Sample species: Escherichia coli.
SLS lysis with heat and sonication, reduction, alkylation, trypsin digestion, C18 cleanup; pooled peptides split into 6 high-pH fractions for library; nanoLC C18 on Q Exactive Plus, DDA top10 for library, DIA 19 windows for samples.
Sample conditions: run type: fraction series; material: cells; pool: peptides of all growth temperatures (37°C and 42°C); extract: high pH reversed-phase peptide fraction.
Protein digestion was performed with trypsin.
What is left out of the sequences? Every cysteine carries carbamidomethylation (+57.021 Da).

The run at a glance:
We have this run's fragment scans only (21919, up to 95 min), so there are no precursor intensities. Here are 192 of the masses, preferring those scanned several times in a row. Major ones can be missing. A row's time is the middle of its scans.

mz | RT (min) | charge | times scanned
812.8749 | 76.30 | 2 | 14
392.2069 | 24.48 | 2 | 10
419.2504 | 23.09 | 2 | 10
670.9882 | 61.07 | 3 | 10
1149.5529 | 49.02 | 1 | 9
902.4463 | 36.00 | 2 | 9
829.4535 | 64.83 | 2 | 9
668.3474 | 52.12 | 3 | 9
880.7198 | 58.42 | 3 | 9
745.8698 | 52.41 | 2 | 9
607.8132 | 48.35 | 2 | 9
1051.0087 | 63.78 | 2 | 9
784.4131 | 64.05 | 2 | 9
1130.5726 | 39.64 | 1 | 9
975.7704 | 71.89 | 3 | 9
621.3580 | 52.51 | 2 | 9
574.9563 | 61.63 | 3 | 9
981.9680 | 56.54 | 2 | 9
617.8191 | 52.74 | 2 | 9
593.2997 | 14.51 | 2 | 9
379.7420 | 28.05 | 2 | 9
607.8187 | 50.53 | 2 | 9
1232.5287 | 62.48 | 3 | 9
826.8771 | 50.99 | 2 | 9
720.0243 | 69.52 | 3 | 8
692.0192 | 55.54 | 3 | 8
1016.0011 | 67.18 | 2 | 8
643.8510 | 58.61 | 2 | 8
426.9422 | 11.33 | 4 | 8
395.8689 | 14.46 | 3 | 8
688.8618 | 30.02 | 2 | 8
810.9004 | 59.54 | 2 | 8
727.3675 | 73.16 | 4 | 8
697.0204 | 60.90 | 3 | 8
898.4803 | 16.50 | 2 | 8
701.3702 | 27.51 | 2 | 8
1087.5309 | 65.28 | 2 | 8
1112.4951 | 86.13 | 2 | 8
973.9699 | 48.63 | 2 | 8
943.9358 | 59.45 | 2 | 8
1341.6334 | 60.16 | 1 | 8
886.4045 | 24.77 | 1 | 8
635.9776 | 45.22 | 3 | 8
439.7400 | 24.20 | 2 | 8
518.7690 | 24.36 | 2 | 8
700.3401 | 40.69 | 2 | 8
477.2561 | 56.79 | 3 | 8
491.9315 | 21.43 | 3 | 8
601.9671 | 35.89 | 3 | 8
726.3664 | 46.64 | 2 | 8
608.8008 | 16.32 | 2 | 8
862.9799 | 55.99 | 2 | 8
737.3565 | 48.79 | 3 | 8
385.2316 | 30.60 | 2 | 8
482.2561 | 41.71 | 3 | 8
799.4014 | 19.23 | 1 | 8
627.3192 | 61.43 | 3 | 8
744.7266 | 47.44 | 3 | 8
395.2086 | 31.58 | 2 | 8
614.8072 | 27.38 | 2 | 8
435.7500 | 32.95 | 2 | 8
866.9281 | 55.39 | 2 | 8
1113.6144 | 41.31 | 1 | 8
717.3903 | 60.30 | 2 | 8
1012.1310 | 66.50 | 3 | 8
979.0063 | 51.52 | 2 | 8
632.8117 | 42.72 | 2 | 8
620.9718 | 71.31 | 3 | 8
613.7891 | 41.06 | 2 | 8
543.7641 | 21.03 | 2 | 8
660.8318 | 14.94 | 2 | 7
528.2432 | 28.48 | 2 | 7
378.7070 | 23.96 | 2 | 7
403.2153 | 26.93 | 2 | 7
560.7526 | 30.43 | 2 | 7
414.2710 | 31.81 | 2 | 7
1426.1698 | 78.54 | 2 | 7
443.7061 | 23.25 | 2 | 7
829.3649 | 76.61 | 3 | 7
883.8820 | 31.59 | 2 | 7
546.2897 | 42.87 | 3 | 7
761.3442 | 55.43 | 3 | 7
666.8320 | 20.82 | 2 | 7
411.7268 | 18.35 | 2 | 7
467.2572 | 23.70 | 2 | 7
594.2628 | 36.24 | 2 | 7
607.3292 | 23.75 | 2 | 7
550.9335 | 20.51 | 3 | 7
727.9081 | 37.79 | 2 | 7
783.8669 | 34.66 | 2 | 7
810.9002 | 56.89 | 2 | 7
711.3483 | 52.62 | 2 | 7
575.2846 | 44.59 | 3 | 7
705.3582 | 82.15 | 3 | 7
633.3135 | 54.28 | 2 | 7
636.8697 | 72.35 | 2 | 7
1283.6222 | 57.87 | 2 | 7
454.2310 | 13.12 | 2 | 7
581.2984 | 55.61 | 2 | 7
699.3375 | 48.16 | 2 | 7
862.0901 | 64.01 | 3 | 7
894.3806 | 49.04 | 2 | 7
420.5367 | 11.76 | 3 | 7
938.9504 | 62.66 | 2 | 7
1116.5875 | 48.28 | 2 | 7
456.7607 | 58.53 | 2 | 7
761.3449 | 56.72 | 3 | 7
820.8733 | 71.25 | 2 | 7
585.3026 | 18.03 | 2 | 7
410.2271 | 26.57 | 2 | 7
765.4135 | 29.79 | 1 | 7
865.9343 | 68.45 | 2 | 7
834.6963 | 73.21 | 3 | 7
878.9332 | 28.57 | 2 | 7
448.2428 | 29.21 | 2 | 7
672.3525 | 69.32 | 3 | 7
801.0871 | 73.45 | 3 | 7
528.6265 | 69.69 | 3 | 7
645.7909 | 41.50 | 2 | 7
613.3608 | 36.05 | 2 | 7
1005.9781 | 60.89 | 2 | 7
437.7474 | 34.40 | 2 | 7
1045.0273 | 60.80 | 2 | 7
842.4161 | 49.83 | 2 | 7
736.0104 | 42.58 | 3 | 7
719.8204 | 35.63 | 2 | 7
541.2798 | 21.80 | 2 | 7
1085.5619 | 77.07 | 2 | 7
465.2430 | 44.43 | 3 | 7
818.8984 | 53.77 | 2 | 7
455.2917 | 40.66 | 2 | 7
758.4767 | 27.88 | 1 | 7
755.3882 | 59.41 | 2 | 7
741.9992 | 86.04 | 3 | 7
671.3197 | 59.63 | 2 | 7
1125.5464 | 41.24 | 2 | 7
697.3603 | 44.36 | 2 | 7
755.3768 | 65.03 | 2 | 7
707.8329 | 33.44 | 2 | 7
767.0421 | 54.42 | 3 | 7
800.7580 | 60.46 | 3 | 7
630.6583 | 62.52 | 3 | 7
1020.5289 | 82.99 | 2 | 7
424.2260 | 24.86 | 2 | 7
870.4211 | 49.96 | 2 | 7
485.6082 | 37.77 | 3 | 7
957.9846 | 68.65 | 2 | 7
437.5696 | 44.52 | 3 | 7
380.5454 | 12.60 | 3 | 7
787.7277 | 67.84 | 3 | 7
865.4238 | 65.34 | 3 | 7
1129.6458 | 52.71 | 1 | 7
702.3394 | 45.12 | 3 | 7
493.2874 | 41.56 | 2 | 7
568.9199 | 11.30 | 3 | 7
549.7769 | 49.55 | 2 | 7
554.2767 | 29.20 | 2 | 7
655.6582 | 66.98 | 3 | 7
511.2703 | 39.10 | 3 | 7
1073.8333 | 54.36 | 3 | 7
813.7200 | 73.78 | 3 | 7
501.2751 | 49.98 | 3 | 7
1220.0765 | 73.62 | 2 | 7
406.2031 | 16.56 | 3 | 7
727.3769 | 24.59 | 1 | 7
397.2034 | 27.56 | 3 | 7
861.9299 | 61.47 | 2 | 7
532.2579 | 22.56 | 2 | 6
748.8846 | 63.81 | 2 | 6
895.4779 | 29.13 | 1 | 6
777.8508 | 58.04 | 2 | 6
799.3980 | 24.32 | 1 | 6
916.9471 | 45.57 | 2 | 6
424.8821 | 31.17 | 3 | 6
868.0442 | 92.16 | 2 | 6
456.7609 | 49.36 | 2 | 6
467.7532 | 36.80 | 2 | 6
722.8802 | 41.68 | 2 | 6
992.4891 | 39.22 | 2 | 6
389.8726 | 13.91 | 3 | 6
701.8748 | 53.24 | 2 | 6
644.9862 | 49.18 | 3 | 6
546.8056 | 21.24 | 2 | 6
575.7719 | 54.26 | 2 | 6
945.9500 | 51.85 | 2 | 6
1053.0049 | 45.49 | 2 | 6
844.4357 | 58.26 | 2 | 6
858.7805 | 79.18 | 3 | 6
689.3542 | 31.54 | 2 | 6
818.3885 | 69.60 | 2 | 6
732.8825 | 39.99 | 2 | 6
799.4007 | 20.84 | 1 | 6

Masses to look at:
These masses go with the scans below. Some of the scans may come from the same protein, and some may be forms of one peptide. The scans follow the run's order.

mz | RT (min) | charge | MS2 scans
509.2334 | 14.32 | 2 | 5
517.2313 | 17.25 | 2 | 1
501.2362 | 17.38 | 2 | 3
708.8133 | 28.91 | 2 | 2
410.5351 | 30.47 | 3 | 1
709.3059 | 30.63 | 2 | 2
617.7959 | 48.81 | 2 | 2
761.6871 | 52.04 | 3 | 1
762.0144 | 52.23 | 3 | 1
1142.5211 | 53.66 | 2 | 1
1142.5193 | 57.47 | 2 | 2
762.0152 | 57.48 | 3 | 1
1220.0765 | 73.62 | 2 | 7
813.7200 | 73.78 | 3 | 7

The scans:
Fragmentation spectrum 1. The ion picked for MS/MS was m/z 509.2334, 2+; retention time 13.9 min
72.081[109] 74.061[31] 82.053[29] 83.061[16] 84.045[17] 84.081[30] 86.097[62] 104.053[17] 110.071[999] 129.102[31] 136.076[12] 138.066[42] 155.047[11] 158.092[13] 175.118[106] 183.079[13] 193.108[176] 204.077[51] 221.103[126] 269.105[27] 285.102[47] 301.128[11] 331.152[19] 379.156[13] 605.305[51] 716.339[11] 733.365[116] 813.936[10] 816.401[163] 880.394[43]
Peak identities: 175.118 [y1 +R], 605.305 [y5], 733.365 [y6 +Q], 880.394 [y7 +M[Oxidation]], 285.102 [b2 +HM[Oxidation]], 158.092 [y1-NH3], 716.339 [y6-NH3], 816.401 [y7-CH4SO], 221.103 [b2-CH4SO], 84.045 [imm. E-H2O], 86.097 [imm. L/I], 104.053 [imm. M], 110.071 [imm. H]
Likeliest peptide: HM[Oxidation]QGELMR, very high, 99%
Source protein: Methyl-accepting chemotaxis protein I (tsr, P02942)

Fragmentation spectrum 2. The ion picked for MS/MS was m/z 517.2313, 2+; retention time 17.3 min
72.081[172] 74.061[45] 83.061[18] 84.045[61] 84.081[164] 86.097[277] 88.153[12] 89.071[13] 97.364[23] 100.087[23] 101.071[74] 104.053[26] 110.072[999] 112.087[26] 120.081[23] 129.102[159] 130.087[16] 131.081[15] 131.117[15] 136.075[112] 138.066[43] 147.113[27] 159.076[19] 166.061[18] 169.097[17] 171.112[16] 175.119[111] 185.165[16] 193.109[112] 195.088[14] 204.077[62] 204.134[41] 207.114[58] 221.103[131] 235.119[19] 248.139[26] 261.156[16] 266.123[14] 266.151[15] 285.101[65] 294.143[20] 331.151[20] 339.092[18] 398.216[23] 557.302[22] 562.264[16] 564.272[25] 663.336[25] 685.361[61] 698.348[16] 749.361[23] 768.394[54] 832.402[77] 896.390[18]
Compared with scan 1, the neutral mass is about 16.00 Da heavier. Shared peaks include that scan's b2 and y1. Moved by the same mass: scan 1's y6 to 749.361, y7 to 896.390.
Peak identities: 175.119 [y1 +R], 749.361 [y6], 896.390 [y7 +M[Oxidation]], 285.101 [b2 +HM[Oxidation]], 557.302 [y5-CH4SO], 685.361 [y6-CH4SO], 832.402 [y7-CH4SO], 221.103 [b2-CH4SO], 84.045 [imm. E-H2O], 86.097 [imm. L/I], 101.071 [imm. Q], 104.053 [imm. M], 110.072 [imm. H], 112.087 [imm. R-NH3]
Likeliest peptide: HM[Oxidation]QGELM[Oxidation]R, very high, 99%
Source protein: Methyl-accepting chemotaxis protein I (tsr, P02942)

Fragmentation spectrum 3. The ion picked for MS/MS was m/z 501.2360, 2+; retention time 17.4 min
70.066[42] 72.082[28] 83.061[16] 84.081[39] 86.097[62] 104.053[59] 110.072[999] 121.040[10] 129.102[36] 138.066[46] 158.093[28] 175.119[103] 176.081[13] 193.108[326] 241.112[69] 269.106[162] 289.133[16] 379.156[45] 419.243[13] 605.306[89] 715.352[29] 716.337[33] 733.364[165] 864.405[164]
Compared with scan 1, the neutral mass is about 15.99 Da lighter. Shared peaks include that scan's y1, y5 and y6. Shifted by that mass: scan 1's b2 to 269.106, y7 to 864.405.
Peak identities: 175.119 [y1 +R], 419.243 [y3 +LM], 605.306 [y5 +GE], 733.364 [y6 +Q], 864.405 [y7 +M], 269.106 [b2 +HM], 158.093 [y1-NH3], 289.133 [y2-NH3], 715.352 [y6-H2O], 716.337 [y6-NH3], 379.156 [b3-H2O], 241.112 [a2], 86.097 [imm. L/I], 104.053 [imm. M], 110.072 [imm. H]
Likeliest peptide: HMQGELMR, very high, 99%
Source protein: Methyl-accepting chemotaxis protein I (tsr, P02942)

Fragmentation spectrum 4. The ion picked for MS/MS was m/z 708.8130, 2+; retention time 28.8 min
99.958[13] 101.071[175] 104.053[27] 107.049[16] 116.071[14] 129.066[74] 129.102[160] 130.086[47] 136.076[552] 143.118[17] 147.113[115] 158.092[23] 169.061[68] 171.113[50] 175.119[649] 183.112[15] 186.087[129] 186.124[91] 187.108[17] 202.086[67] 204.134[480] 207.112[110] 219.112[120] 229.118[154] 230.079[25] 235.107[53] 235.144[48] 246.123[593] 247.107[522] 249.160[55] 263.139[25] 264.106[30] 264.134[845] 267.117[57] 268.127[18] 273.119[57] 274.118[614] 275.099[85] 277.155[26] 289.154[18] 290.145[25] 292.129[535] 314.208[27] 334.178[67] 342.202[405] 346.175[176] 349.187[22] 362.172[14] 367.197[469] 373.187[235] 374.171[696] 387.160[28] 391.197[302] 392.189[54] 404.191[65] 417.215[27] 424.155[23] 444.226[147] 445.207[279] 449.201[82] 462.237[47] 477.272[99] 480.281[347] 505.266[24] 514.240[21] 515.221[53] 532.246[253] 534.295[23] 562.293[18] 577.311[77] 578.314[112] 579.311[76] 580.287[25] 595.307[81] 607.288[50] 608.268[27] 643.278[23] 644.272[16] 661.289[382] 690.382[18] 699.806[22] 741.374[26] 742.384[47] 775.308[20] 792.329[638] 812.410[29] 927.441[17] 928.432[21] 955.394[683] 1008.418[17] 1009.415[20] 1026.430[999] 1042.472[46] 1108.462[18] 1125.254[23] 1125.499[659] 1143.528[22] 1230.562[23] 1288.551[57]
Peak identities: 175.119 [y1 +R], 290.145 [y2 +D], 404.191 [y3 +N], 532.246 [y4 +Q], 661.289 [y5 +E], 792.329 [y6 +M], 955.394 [y7 +Y], 1026.430 [y8 +A], 1125.499 [y9 +V], 1288.551 [y10 +Y], 292.129 [b2 +QY], 391.197 [b3 +V], 462.237 [b4 +A], 158.092 [y1-NH3], 273.119 [y2-NH3], 387.160 [y3-NH3], 514.240 [y4-H2O], 515.221 [y4-NH3], 643.278 [y5-H2O], 775.308 [y6-NH3], 1008.418 [y8-H2O], 1108.462 [y9-NH3], 274.118 [b2-H2O], 373.187 [b3-H2O], 374.171 [b3-NH3], 444.226 [b4-H2O], 445.207 [b4-NH3], 607.288 [b5-H2O], 608.268 [b5-NH3], 101.071 [a1], 264.134 [a2], 699.806 [precursor-H2O++], 143.118 [int VA-CO], 171.113 [int VA], 207.112 [int AY-CO], 235.107 [int AY], 235.144 [int YV-CO], 263.139 [int YV], 334.178 [int YVA], 424.155 [int YME], 104.053 [imm. M], 136.076 [imm. Y], 1009.415 [y8-H2O isotope]
Likeliest peptide: QYVAYMEQNDR, very high, 99%
Source protein: Methyl-accepting chemotaxis protein I (tsr, P02942)

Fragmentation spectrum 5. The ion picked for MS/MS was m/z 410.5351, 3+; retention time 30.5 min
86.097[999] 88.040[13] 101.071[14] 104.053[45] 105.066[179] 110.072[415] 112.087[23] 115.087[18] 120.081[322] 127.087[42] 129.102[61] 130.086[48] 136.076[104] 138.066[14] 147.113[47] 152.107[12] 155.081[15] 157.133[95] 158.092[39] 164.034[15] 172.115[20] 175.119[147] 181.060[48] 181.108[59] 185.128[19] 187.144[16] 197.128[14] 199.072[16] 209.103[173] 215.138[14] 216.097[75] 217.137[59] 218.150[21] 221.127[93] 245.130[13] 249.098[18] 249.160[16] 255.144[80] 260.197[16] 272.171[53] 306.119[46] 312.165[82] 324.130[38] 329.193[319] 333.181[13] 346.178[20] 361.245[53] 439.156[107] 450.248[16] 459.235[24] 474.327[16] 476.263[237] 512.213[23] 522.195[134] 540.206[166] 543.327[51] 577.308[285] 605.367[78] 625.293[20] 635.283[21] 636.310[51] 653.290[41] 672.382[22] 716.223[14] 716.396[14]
Peak identities: 175.119 [y1 +R], 272.171 [y2 +P], 329.193 [y3 +G], 476.263 [y4 +F], 577.308 [y5 +T], 209.103 [b2 +HA], 324.130 [b3 +D], 439.156 [b4 +N[Deamidated]], 540.206 [b5 +T], 653.290 [b6 +L], 158.092 [y1-NH3], 255.144 [y2-NH3], 312.165 [y3-NH3], 459.235 [y4-NH3], 672.382 [y6-H2O], 306.119 [b3-H2O], 522.195 [b5-H2O], 635.283 [b6-H2O], 181.108 [a2], 512.213 [a5], 625.293 [a6], 127.087 [int GP-CO], 155.081 [int GP], 187.144 [int TL-CO], 197.128 [int TL-H2O], 215.138 [int TL], 86.097 [imm. L/I], 88.040 [imm. D], 110.072 [imm. H], 112.087 [imm. R-NH3], 120.081 [imm. F]
Likeliest peptide: HADN[Deamidated]TLTFGPR, very high, 99%
Source protein: Large ribosomal subunit protein uL6 (rplF, P0AG57)

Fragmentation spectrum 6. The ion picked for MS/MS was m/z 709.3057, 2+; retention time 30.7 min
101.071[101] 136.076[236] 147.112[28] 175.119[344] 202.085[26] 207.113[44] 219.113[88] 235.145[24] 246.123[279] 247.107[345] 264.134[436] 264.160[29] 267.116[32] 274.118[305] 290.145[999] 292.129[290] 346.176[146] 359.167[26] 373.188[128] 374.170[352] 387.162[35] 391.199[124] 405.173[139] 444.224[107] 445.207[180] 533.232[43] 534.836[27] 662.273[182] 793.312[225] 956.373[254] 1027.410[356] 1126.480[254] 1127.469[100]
Compared with scan 4, this peptide measures about 0.99 Da heavier. Shared peaks include that scan's b2, b3, y1 and y2. Moved by the same mass: scan 4's y3 to 405.173, y4 to 533.232, y5 to 662.273, y6 to 793.312, y7 to 956.373.
Peak identities: 175.119 [y1 +R], 290.145 [y2 +D], 405.173 [y3 +N[Deamidated]], 533.232 [y4 +Q], 662.273 [y5 +E], 793.312 [y6 +M], 956.373 [y7 +Y], 1027.410 [y8 +A], 1126.480 [y9 +V], 292.129 [b2 +QY], 391.199 [b3 +V], 387.162 [y3-H2O], 274.118 [b2-H2O], 373.188 [b3-H2O], 374.170 [b3-NH3], 444.224 [b4-H2O], 445.207 [b4-NH3], 101.071 [a1], 264.134 [a2], 136.076 [imm. Y]
Likeliest peptide: QYVAYMEQN[Deamidated]DR, very high, 99%
Source protein: Methyl-accepting chemotaxis protein I (tsr, P02942)

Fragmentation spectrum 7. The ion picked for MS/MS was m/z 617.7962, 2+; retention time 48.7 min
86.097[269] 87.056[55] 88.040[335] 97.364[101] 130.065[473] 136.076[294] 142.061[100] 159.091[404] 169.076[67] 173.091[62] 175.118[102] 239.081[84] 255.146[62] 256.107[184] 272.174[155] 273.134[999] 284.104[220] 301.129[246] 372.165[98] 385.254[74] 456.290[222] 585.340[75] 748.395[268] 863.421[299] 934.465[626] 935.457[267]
Peak identities: 175.118 [y1 +R], 272.174 [y2 +P], 385.254 [y3 +L], 456.290 [y4 +A], 748.395 [y6 +YE], 863.421 [y7 +D], 934.465 [y8 +A], 301.129 [b2 +NW], 372.165 [b3 +A], 255.146 [y2-NH3], 284.104 [b2-NH3], 87.056 [a1], 273.134 [a2], 86.097 [imm. L/I], 88.040 [imm. D], 136.076 [imm. Y], 159.091 [imm. W]
Likeliest peptide: NWADYEALPR, very high, 99%
Source protein: Methyl-accepting chemotaxis protein I (tsr, P02942)

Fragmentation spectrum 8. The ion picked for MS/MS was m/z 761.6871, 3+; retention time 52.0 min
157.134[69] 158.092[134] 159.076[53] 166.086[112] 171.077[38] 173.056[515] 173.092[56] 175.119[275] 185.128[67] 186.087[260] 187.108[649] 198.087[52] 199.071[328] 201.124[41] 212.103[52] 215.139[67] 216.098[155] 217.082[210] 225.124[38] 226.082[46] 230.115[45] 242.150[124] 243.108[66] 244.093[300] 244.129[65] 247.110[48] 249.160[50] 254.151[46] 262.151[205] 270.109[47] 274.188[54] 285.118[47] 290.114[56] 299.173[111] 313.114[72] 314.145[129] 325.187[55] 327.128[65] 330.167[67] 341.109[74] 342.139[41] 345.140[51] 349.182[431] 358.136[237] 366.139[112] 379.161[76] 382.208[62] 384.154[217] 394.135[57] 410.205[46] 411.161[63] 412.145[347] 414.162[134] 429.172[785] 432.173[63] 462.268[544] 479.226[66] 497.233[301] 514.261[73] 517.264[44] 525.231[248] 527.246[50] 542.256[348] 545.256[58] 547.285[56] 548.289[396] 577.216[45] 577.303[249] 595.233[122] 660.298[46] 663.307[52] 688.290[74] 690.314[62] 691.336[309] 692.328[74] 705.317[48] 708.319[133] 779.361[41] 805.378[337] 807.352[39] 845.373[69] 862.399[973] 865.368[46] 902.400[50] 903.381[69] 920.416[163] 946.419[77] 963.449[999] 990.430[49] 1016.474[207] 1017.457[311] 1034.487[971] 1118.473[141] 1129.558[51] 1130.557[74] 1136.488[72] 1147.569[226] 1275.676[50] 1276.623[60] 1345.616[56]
Peak identities: 175.119 [y1 +R], 262.151 [y2 +S], 349.182 [y3 +S], 462.268 [y4 +L], 691.336 [y6 +ND], 805.378 [y7 +N], 862.399 [y8 +G], 963.449 [y9 +T], 1034.487 [y10 +A], 1147.569 [y11 +I], 1276.623 [y12 +E], 173.056 [b2 +N[Deamidated]G], 244.093 [b3 +A], 358.136 [b4 +N], 429.172 [b5 +A], 542.256 [b6 +I], 705.317 [b7 +Y], 920.416 [b10 +SGA], 1136.488 [b12 +SE], 158.092 [y1-NH3], 845.373 [y8-NH3], 946.419 [y9-NH3], 1016.474 [y10-H2O], 1017.457 [y10-NH3], 1129.558 [y11-H2O], 226.082 [b3-H2O], 341.109 [b4-NH3], 411.161 [b5-H2O], 412.145 [b5-NH3], 525.231 [b6-NH3], 688.290 [b7-NH3], 902.400 [b10-H2O], 903.381 [b10-NH3], 1118.473 [b12-H2O], 216.098 [a3], 514.261 [a6], 157.134 [int AI-CO], 159.076 [int AS], 173.092 [int AT], 185.128 [int AI], 186.087 [int AN], 199.071 [int SE-H2O], 201.124 [int LS], 212.103 [int ATG-H2O], 217.082 [int SE], 230.115 [int ATG], 243.108 [int GAN], 299.173 [int NAI], 314.145 [int GANA], 330.167 [int SEI], 345.140 [int GASE], 379.161 [int YSGA]
Likeliest peptide: N[Deamidated]GANAIYSGASEIATGNNDLSSR, high, 85%
Source protein: Methyl-accepting chemotaxis protein I (tsr, P02942)

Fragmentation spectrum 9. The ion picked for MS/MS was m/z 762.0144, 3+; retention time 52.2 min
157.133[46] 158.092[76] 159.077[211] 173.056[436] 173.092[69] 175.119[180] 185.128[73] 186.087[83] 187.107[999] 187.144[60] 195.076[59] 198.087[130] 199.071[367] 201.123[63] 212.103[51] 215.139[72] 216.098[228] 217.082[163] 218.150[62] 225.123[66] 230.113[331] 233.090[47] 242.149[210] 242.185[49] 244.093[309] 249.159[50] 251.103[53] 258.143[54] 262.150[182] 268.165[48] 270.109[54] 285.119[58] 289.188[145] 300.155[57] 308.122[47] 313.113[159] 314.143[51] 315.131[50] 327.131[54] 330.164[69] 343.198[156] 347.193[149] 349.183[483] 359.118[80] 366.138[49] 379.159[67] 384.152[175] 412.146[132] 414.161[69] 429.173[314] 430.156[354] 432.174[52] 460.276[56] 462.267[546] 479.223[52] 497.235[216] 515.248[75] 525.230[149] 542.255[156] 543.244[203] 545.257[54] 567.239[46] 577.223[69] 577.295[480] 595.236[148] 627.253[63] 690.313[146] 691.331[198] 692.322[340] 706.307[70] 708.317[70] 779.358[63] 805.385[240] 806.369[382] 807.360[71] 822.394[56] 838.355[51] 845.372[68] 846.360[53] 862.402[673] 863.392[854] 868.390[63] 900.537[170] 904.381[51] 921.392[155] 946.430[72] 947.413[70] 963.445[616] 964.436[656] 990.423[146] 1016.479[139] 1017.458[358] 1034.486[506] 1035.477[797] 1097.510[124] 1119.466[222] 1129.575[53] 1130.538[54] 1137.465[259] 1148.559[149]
Against scan 8, the neutral mass is about 0.98 Da heavier. Shared peaks include scan 8's y2, y3, y4, y6, y7, y8, y9 and y10. Moved by the same mass: that scan's b4 to 359.118, b5 to 430.156, b6 to 543.244, b7 to 706.307, b10 to 921.392.
Peak identities: 175.119 [y1 +R], 262.150 [y2 +S], 349.183 [y3 +S], 462.267 [y4 +L], 577.295 [y5 +D], 691.331 [y6 +N], 805.385 [y7 +N], 862.402 [y8 +G], 963.445 [y9 +T], 1034.486 [y10 +A], 173.056 [b2 +N[Deamidated]G], 244.093 [b3 +A], 359.118 [b4 +N[Deamidated]], 430.156 [b5 +A], 543.244 [b6 +I], 706.307 [b7 +Y], 921.392 [b10 +SGA], 1137.465 [b12 +SE], 158.092 [y1-NH3], 845.372 [y8-NH3], 946.430 [y9-NH3], 1016.479 [y10-H2O], 1017.458 [y10-NH3], 1129.575 [y11-H2O], 1130.538 [y11-NH3], 412.146 [b5-H2O], 525.230 [b6-H2O], 904.381 [b10-NH3], 990.423 [b11-H2O], 1119.466 [b12-H2O], 216.098 [a3], 515.248 [a6], 157.133 [int AI-CO], 159.077 [int AS], 173.092 [int AT], 185.128 [int AI], 199.071 [int SE-H2O], 201.123 [int LS], 212.103 [int ATG-H2O], 217.082 [int SE], 230.113 [int ATG], 233.090 [int YS-H2O], 251.103 [int YS], 300.155 [int N[Deamidated]AI], 308.122 [int YSG], 315.131 [int GAN[Deamidated]A], 330.164 [int SEI], 343.198 [int IATG], 379.159 [int YSGA]
Likeliest peptide: N[Deamidated]GAN[Deamidated]AIYSGASEIATGNNDLSSR, very high, 98%
Source protein: Methyl-accepting chemotaxis protein I (tsr, P02942)

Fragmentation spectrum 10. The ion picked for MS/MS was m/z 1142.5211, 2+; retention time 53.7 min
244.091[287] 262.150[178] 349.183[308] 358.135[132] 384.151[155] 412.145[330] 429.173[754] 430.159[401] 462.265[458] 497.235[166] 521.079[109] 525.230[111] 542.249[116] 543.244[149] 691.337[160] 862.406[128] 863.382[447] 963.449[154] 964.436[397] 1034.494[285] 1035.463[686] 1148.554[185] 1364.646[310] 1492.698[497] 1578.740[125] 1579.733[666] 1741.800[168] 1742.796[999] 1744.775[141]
The same neutral mass as scan 9, in a different charge state. A modification may sit on another residue here, which would move the fragments between the two sites. Recurring here: scan 9's b3, y2, y3, y4 and y6.
Peak identities: 262.150 [y2 +SR], 349.183 [y3 +S], 462.265 [y4 +L], 691.337 [y6 +ND], 863.382 [y8 +GN[Deamidated]], 964.436 [y9 +T], 1035.463 [y10 +A], 1148.554 [y11 +I], 1364.646 [y13 +SE], 1492.698 [y15 +GA], 1579.733 [y16 +S], 1742.796 [y17 +Y], 244.091 [b3 +N[Deamidated]GA], 358.135 [b4 +N], 429.173 [b5 +A], 542.249 [b6 +I], 412.145 [b5-NH3], 525.230 [b6-NH3]
Likeliest peptide: N[Deamidated]GANAIYSGASEIATGN[Deamidated]NDLSSR, high, 85%
Source protein: Methyl-accepting chemotaxis protein I (tsr, P02942)

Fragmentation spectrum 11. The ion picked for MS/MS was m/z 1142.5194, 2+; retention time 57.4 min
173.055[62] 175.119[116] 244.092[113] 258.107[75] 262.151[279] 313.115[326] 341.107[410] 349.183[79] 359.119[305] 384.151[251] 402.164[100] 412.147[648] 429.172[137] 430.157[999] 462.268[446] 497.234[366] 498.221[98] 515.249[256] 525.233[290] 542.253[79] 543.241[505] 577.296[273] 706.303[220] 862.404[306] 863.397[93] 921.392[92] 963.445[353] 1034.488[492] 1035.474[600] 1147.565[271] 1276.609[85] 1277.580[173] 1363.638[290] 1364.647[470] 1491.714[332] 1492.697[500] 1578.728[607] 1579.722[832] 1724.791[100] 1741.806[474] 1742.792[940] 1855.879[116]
The same neutral mass as scan 9, in a different charge state, but 5 min later. Recurring here: that scan's y1, y2, y3, y4, y5, y8, y9 and y10.
Peak identities: 175.119 [y1 +R], 262.151 [y2 +S], 349.183 [y3 +S], 462.268 [y4 +L], 577.296 [y5 +D], 862.404 [y8 +GNN], 963.445 [y9 +T], 1034.488 [y10 +A], 1147.565 [y11 +I], 1276.609 [y12 +E], 1363.638 [y13 +S], 1491.714 [y15 +GA], 1578.728 [y16 +S], 1741.806 [y17 +Y], 173.055 [b2 +N[Deamidated]G], 244.092 [b3 +A], 359.119 [b4 +N[Deamidated]], 430.157 [b5 +A], 543.241 [b6 +I], 706.303 [b7 +Y], 921.392 [b10 +SGA], 1724.791 [y17-NH3], 341.107 [b4-H2O], 412.147 [b5-H2O], 525.233 [b6-H2O], 402.164 [a5], 515.249 [a6], 258.107 [int AN[Deamidated]A], 1364.647 [y13 isotope], 1579.722 [y16 isotope]
Likeliest peptide: N[Deamidated]GAN[Deamidated]AIYSGASEIATGNNDLSSR, very high, 98%
Source protein: Methyl-accepting chemotaxis protein I (tsr, P02942)

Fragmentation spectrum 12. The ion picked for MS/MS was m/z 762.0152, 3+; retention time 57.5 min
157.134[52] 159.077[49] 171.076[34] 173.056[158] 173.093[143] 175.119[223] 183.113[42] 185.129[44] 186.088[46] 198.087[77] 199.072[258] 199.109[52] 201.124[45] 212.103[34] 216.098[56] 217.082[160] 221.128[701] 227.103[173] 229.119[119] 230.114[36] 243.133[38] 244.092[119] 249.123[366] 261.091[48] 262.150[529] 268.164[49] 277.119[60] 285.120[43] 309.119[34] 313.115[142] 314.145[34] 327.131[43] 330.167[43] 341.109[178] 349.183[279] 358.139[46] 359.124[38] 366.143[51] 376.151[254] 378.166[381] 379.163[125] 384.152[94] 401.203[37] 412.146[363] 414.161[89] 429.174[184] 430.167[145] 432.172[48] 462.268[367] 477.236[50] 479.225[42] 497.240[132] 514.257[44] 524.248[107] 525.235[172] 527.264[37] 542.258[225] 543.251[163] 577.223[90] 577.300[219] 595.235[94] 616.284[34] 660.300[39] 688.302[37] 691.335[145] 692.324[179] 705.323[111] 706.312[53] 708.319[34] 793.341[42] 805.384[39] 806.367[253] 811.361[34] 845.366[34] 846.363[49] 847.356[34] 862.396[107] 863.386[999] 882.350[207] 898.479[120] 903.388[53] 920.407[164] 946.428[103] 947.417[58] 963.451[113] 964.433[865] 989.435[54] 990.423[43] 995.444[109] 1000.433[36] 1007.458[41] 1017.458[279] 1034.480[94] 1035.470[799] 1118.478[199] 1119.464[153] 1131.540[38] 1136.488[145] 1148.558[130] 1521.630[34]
Same neutral mass as scan 11, in a different charge state and at about the same time. A modification may sit on another residue here, which would move the fragments between the two sites. The peaks in common include that scan's b2, b3, y1, y2, y3, y4 and y5.
Peak identities: 175.119 [y1 +R], 262.150 [y2 +S], 349.183 [y3 +S], 462.268 [y4 +L], 577.300 [y5 +D], 692.324 [y6 +N[Deamidated]], 806.367 [y7 +N], 863.386 [y8 +G], 964.433 [y9 +T], 1035.470 [y10 +A], 1148.558 [y11 +I], 173.056 [b2 +N[Deamidated]G], 244.092 [b3 +A], 358.139 [b4 +N], 429.174 [b5 +A], 542.258 [b6 +I], 705.323 [b7 +Y], 920.407 [b10 +SGA], 1007.458 [b11 +S], 1136.488 [b12 +E], 845.366 [y8-H2O], 846.363 [y8-NH3], 946.428 [y9-H2O], 947.417 [y9-NH3], 1017.458 [y10-H2O], 1131.540 [y11-NH3], 341.109 [b4-NH3], 412.146 [b5-NH3], 524.248 [b6-H2O], 525.235 [b6-NH3], 688.302 [b7-NH3], 903.388 [b10-NH3], 989.435 [b11-H2O], 990.423 [b11-NH3], 1118.478 [b12-H2O], 1119.464 [b12-NH3], 216.098 [a3], 157.134 [int AI-CO], 159.077 [int AS], 173.093 [int AT], 183.113 [int LS-H2O], 185.129 [int AI], 186.088 [int AN], 199.072 [int SE-H2O], 201.124 [int LS], 212.103 [int ATG-H2O], 217.082 [int SE], 229.119 [int DL], 230.114 [int ATG], 243.133 [int EI], 314.145 [int GANA], 330.167 [int SEI], 379.163 [int YSGA], 401.203 [int ASEI]
Likeliest peptide: N[Deamidated]GANAIYSGASEIATGNN[Deamidated]DLSSR, low, 55% / N[Deamidated]GANAIYSGASEIATGN[Deamidated]NDLSSR, very low, 30%
The fragments leave the site open.
Source protein: Methyl-accepting chemotaxis protein I (tsr, P02942)

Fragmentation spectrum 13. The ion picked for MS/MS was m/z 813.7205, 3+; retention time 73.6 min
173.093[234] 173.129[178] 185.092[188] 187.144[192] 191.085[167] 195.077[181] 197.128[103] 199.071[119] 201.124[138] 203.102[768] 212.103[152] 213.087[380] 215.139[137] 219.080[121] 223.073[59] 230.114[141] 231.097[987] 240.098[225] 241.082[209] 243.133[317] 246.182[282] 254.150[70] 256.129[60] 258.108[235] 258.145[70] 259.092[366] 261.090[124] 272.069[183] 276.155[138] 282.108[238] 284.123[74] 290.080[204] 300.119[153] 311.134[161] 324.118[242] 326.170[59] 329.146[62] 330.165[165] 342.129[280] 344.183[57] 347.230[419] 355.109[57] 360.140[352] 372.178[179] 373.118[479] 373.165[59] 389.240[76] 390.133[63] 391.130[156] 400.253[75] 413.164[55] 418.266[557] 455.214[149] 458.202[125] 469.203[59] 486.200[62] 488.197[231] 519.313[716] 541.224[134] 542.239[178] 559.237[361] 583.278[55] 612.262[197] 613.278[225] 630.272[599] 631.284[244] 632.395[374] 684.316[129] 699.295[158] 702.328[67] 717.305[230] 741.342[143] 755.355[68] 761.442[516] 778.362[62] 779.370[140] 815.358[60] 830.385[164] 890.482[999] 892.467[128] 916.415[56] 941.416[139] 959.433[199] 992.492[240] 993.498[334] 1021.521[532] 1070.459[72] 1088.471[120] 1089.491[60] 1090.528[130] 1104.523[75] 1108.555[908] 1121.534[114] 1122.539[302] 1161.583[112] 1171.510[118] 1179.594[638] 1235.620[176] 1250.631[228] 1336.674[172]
Peak identities: 246.182 [y2 +VK], 347.230 [y3 +T], 418.266 [y4 +A], 519.313 [y5 +T], 632.395 [y6 +L], 761.442 [y7 +Q[Deamidated]], 890.482 [y8 +E], 1021.521 [y9 +M], 1108.555 [y10 +S], 1179.594 [y11 +A], 1250.631 [y12 +A], 231.097 [b2 +TE], 360.140 [b3 +Q[Deamidated]], 488.197 [b4 +Q], 559.237 [b5 +A], 630.272 [b6 +A], 717.305 [b7 +S], 830.385 [b8 +L], 959.433 [b9 +E], 1088.471 [b10 +E], 400.253 [y4-H2O], 201.124 [y4-NH3++], 1161.583 [y11-H2O], 213.087 [b2-H2O], 342.129 [b3-H2O], 541.224 [b5-H2O], 612.262 [b6-H2O], 699.295 [b7-H2O], 941.416 [b9-H2O], 1070.459 [b10-H2O], 1171.510 [b11-H2O], 203.102 [a2], 173.093 [int TA], 187.144 [int LT-CO], 191.085 [int SM-CO], 197.128 [int LT-H2O], 212.103 [int AAS-H2O], 215.139 [int LT], 219.080 [int SM], 230.114 [int AAS], 241.082 [int EQ[Deamidated]-H2O], 243.133 [int LE], 258.108 [int Q[Deamidated]Q], 259.092 [int EQ[Deamidated]], 261.090 [int ME], 326.170 [int Q[Deamidated]LT-H2O], 329.146 [int Q[Deamidated]QA], 330.165 [int SLE], 344.183 [int Q[Deamidated]LT], 372.178 [int LEE], 390.133 [int MEQ[Deamidated]]
Likeliest peptide: TEQ[Deamidated]QAASLEETAASMEQ[Deamidated]LTATVK, very high, 98%
Source protein: Methyl-accepting chemotaxis protein I (tsr, P02942)

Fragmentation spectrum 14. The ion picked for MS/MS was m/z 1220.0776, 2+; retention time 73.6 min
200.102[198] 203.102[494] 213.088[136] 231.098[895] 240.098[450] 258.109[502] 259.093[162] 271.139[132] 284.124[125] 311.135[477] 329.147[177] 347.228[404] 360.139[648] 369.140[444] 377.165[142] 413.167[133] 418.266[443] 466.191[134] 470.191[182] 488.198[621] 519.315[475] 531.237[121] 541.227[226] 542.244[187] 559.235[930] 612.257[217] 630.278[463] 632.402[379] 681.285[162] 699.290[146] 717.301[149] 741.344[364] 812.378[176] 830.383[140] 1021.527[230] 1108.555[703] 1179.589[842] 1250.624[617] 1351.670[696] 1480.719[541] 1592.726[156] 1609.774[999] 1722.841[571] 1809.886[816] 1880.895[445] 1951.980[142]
The same neutral mass as scan 13, at another charge and at about the same time. Shared peaks include scan 13's y3, y4, y5, y6, y9, y10, y11 and y12.
Peak identities: 347.228 [y3 +TVK], 418.266 [y4 +A], 519.315 [y5 +T], 632.402 [y6 +L], 1021.527 [y9 +MEQ[Deamidated]], 1108.555 [y10 +S], 1179.589 [y11 +A], 1250.624 [y12 +A], 1351.670 [y13 +T], 1480.719 [y14 +E], 1609.774 [y15 +E], 1722.841 [y16 +L], 1809.886 [y17 +S], 1880.895 [y18 +A], 1951.980 [y19 +A], 231.098 [b2 +TE], 360.139 [b3 +Q[Deamidated]], 488.198 [b4 +Q], 559.235 [b5 +A], 630.278 [b6 +A], 717.301 [b7 +S], 830.383 [b8 +L], 1592.726 [y15-NH3], 213.088 [b2-H2O], 470.191 [b4-H2O], 541.227 [b5-H2O], 612.257 [b6-H2O], 699.290 [b7-H2O], 812.378 [b8-H2O], 203.102 [a2], 531.237 [a5], 200.102 [int QA], 258.109 [int Q[Deamidated]Q], 259.093 [int EQ[Deamidated]], 271.139 [int QAA], 329.147 [int Q[Deamidated]QA]
Likeliest peptide: TEQ[Deamidated]QAASLEETAASMEQ[Deamidated]LTATVK, very high, 98%
Source protein: Methyl-accepting chemotaxis protein I (tsr, P02942)

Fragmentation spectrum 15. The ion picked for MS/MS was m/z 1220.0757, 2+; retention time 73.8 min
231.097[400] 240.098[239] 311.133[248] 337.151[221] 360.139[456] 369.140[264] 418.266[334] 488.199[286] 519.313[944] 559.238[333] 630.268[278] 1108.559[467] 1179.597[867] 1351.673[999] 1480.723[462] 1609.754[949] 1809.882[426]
The same neutral mass as scan 13, at another charge and at about the same time. Recurring here: scan 13's b3, b4, b5, b6, y4, y5, y10 and y11.
Peak identities: 418.266 [y4], 519.313 [y5 +T], 1108.559 [y10], 1179.597 [y11 +A], 1351.673 [y13 +TA], 1480.723 [y14 +E], 1609.754 [y15 +E], 1809.882 [y17 +SL], 231.097 [b2 +TE], 360.139 [b3 +Q[Deamidated]], 488.199 [b4 +Q], 559.238 [b5 +A], 630.268 [b6 +A]
Likeliest peptide: TEQ[Deamidated]QAASLEETAASMEQ[Deamidated]LTATVK, high, 95%
Source protein: Methyl-accepting chemotaxis protein I (tsr, P02942)

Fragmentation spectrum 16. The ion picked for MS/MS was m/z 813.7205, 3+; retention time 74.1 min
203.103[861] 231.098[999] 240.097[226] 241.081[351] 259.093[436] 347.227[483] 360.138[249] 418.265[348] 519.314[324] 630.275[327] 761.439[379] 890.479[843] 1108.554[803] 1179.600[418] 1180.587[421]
The same precursor as scan 13. Shared peaks include that scan's b6, y3, y4, y5, y7, y8, y10 and y11.
Peak identities: 347.227 [y3 +TVK], 418.265 [y4 +A], 519.314 [y5 +T], 761.439 [y7 +Q[Deamidated]L], 890.479 [y8 +E], 1108.554 [y10 +SM], 1179.600 [y11 +A], 231.098 [b2 +TE], 360.138 [b3 +Q[Deamidated]], 630.275 [b6 +QAA], 203.103 [a2], 241.081 [int EQ[Deamidated]-H2O], 259.093 [int EQ[Deamidated]]
Likeliest peptide: TEQ[Deamidated]QAASLEETAASMEQ[Deamidated]LTATVK, high, 85%
Source protein: Methyl-accepting chemotaxis protein I (tsr, P02942)

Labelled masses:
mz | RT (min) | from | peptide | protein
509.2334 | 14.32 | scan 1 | HM[Oxidation]QGELMR | tsr
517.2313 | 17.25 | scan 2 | HM[Oxidation]QGELM[Oxidation]R | tsr
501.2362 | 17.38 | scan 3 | HMQGELMR | tsr
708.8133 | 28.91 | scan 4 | QYVAYMEQNDR | tsr
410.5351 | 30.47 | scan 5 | HADN[Deamidated]TLTFGPR | rplF
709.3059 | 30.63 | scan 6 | QYVAYMEQN[Deamidated]DR | tsr
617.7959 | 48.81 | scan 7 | NWADYEALPR | tsr
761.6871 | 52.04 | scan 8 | N[Deamidated]GANAIYSGASEIATGNNDLSSR | tsr
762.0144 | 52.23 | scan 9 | N[Deamidated]GAN[Deamidated]AIYSGASEIATGNNDLSSR | tsr
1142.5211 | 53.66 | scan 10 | N[Deamidated]GANAIYSGASEIATGN[Deamidated]NDLSSR | tsr
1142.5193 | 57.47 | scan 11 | N[Deamidated]GAN[Deamidated]AIYSGASEIATGNNDLSSR | tsr
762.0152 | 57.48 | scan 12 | N[Deamidated]GANAIYSGASEIATGNN[Deamidated]DLSSR (site uncertain) | tsr
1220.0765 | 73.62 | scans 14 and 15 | TEQ[Deamidated]QAASLEETAASMEQ[Deamidated]LTATVK | tsr
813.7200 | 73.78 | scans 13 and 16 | TEQ[Deamidated]QAASLEETAASMEQ[Deamidated]LTATVK | tsr

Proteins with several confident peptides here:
- Scans 1, 2, 3, 4, 6, 7, 8, 9, 10, 11, 12, 13, 14, 15 and 16: 5 peptides of Methyl-accepting chemotaxis protein I (tsr, P02942). These scans cover residues 104-113, 166-176, 258-265 and 272-317 of its 551 residues.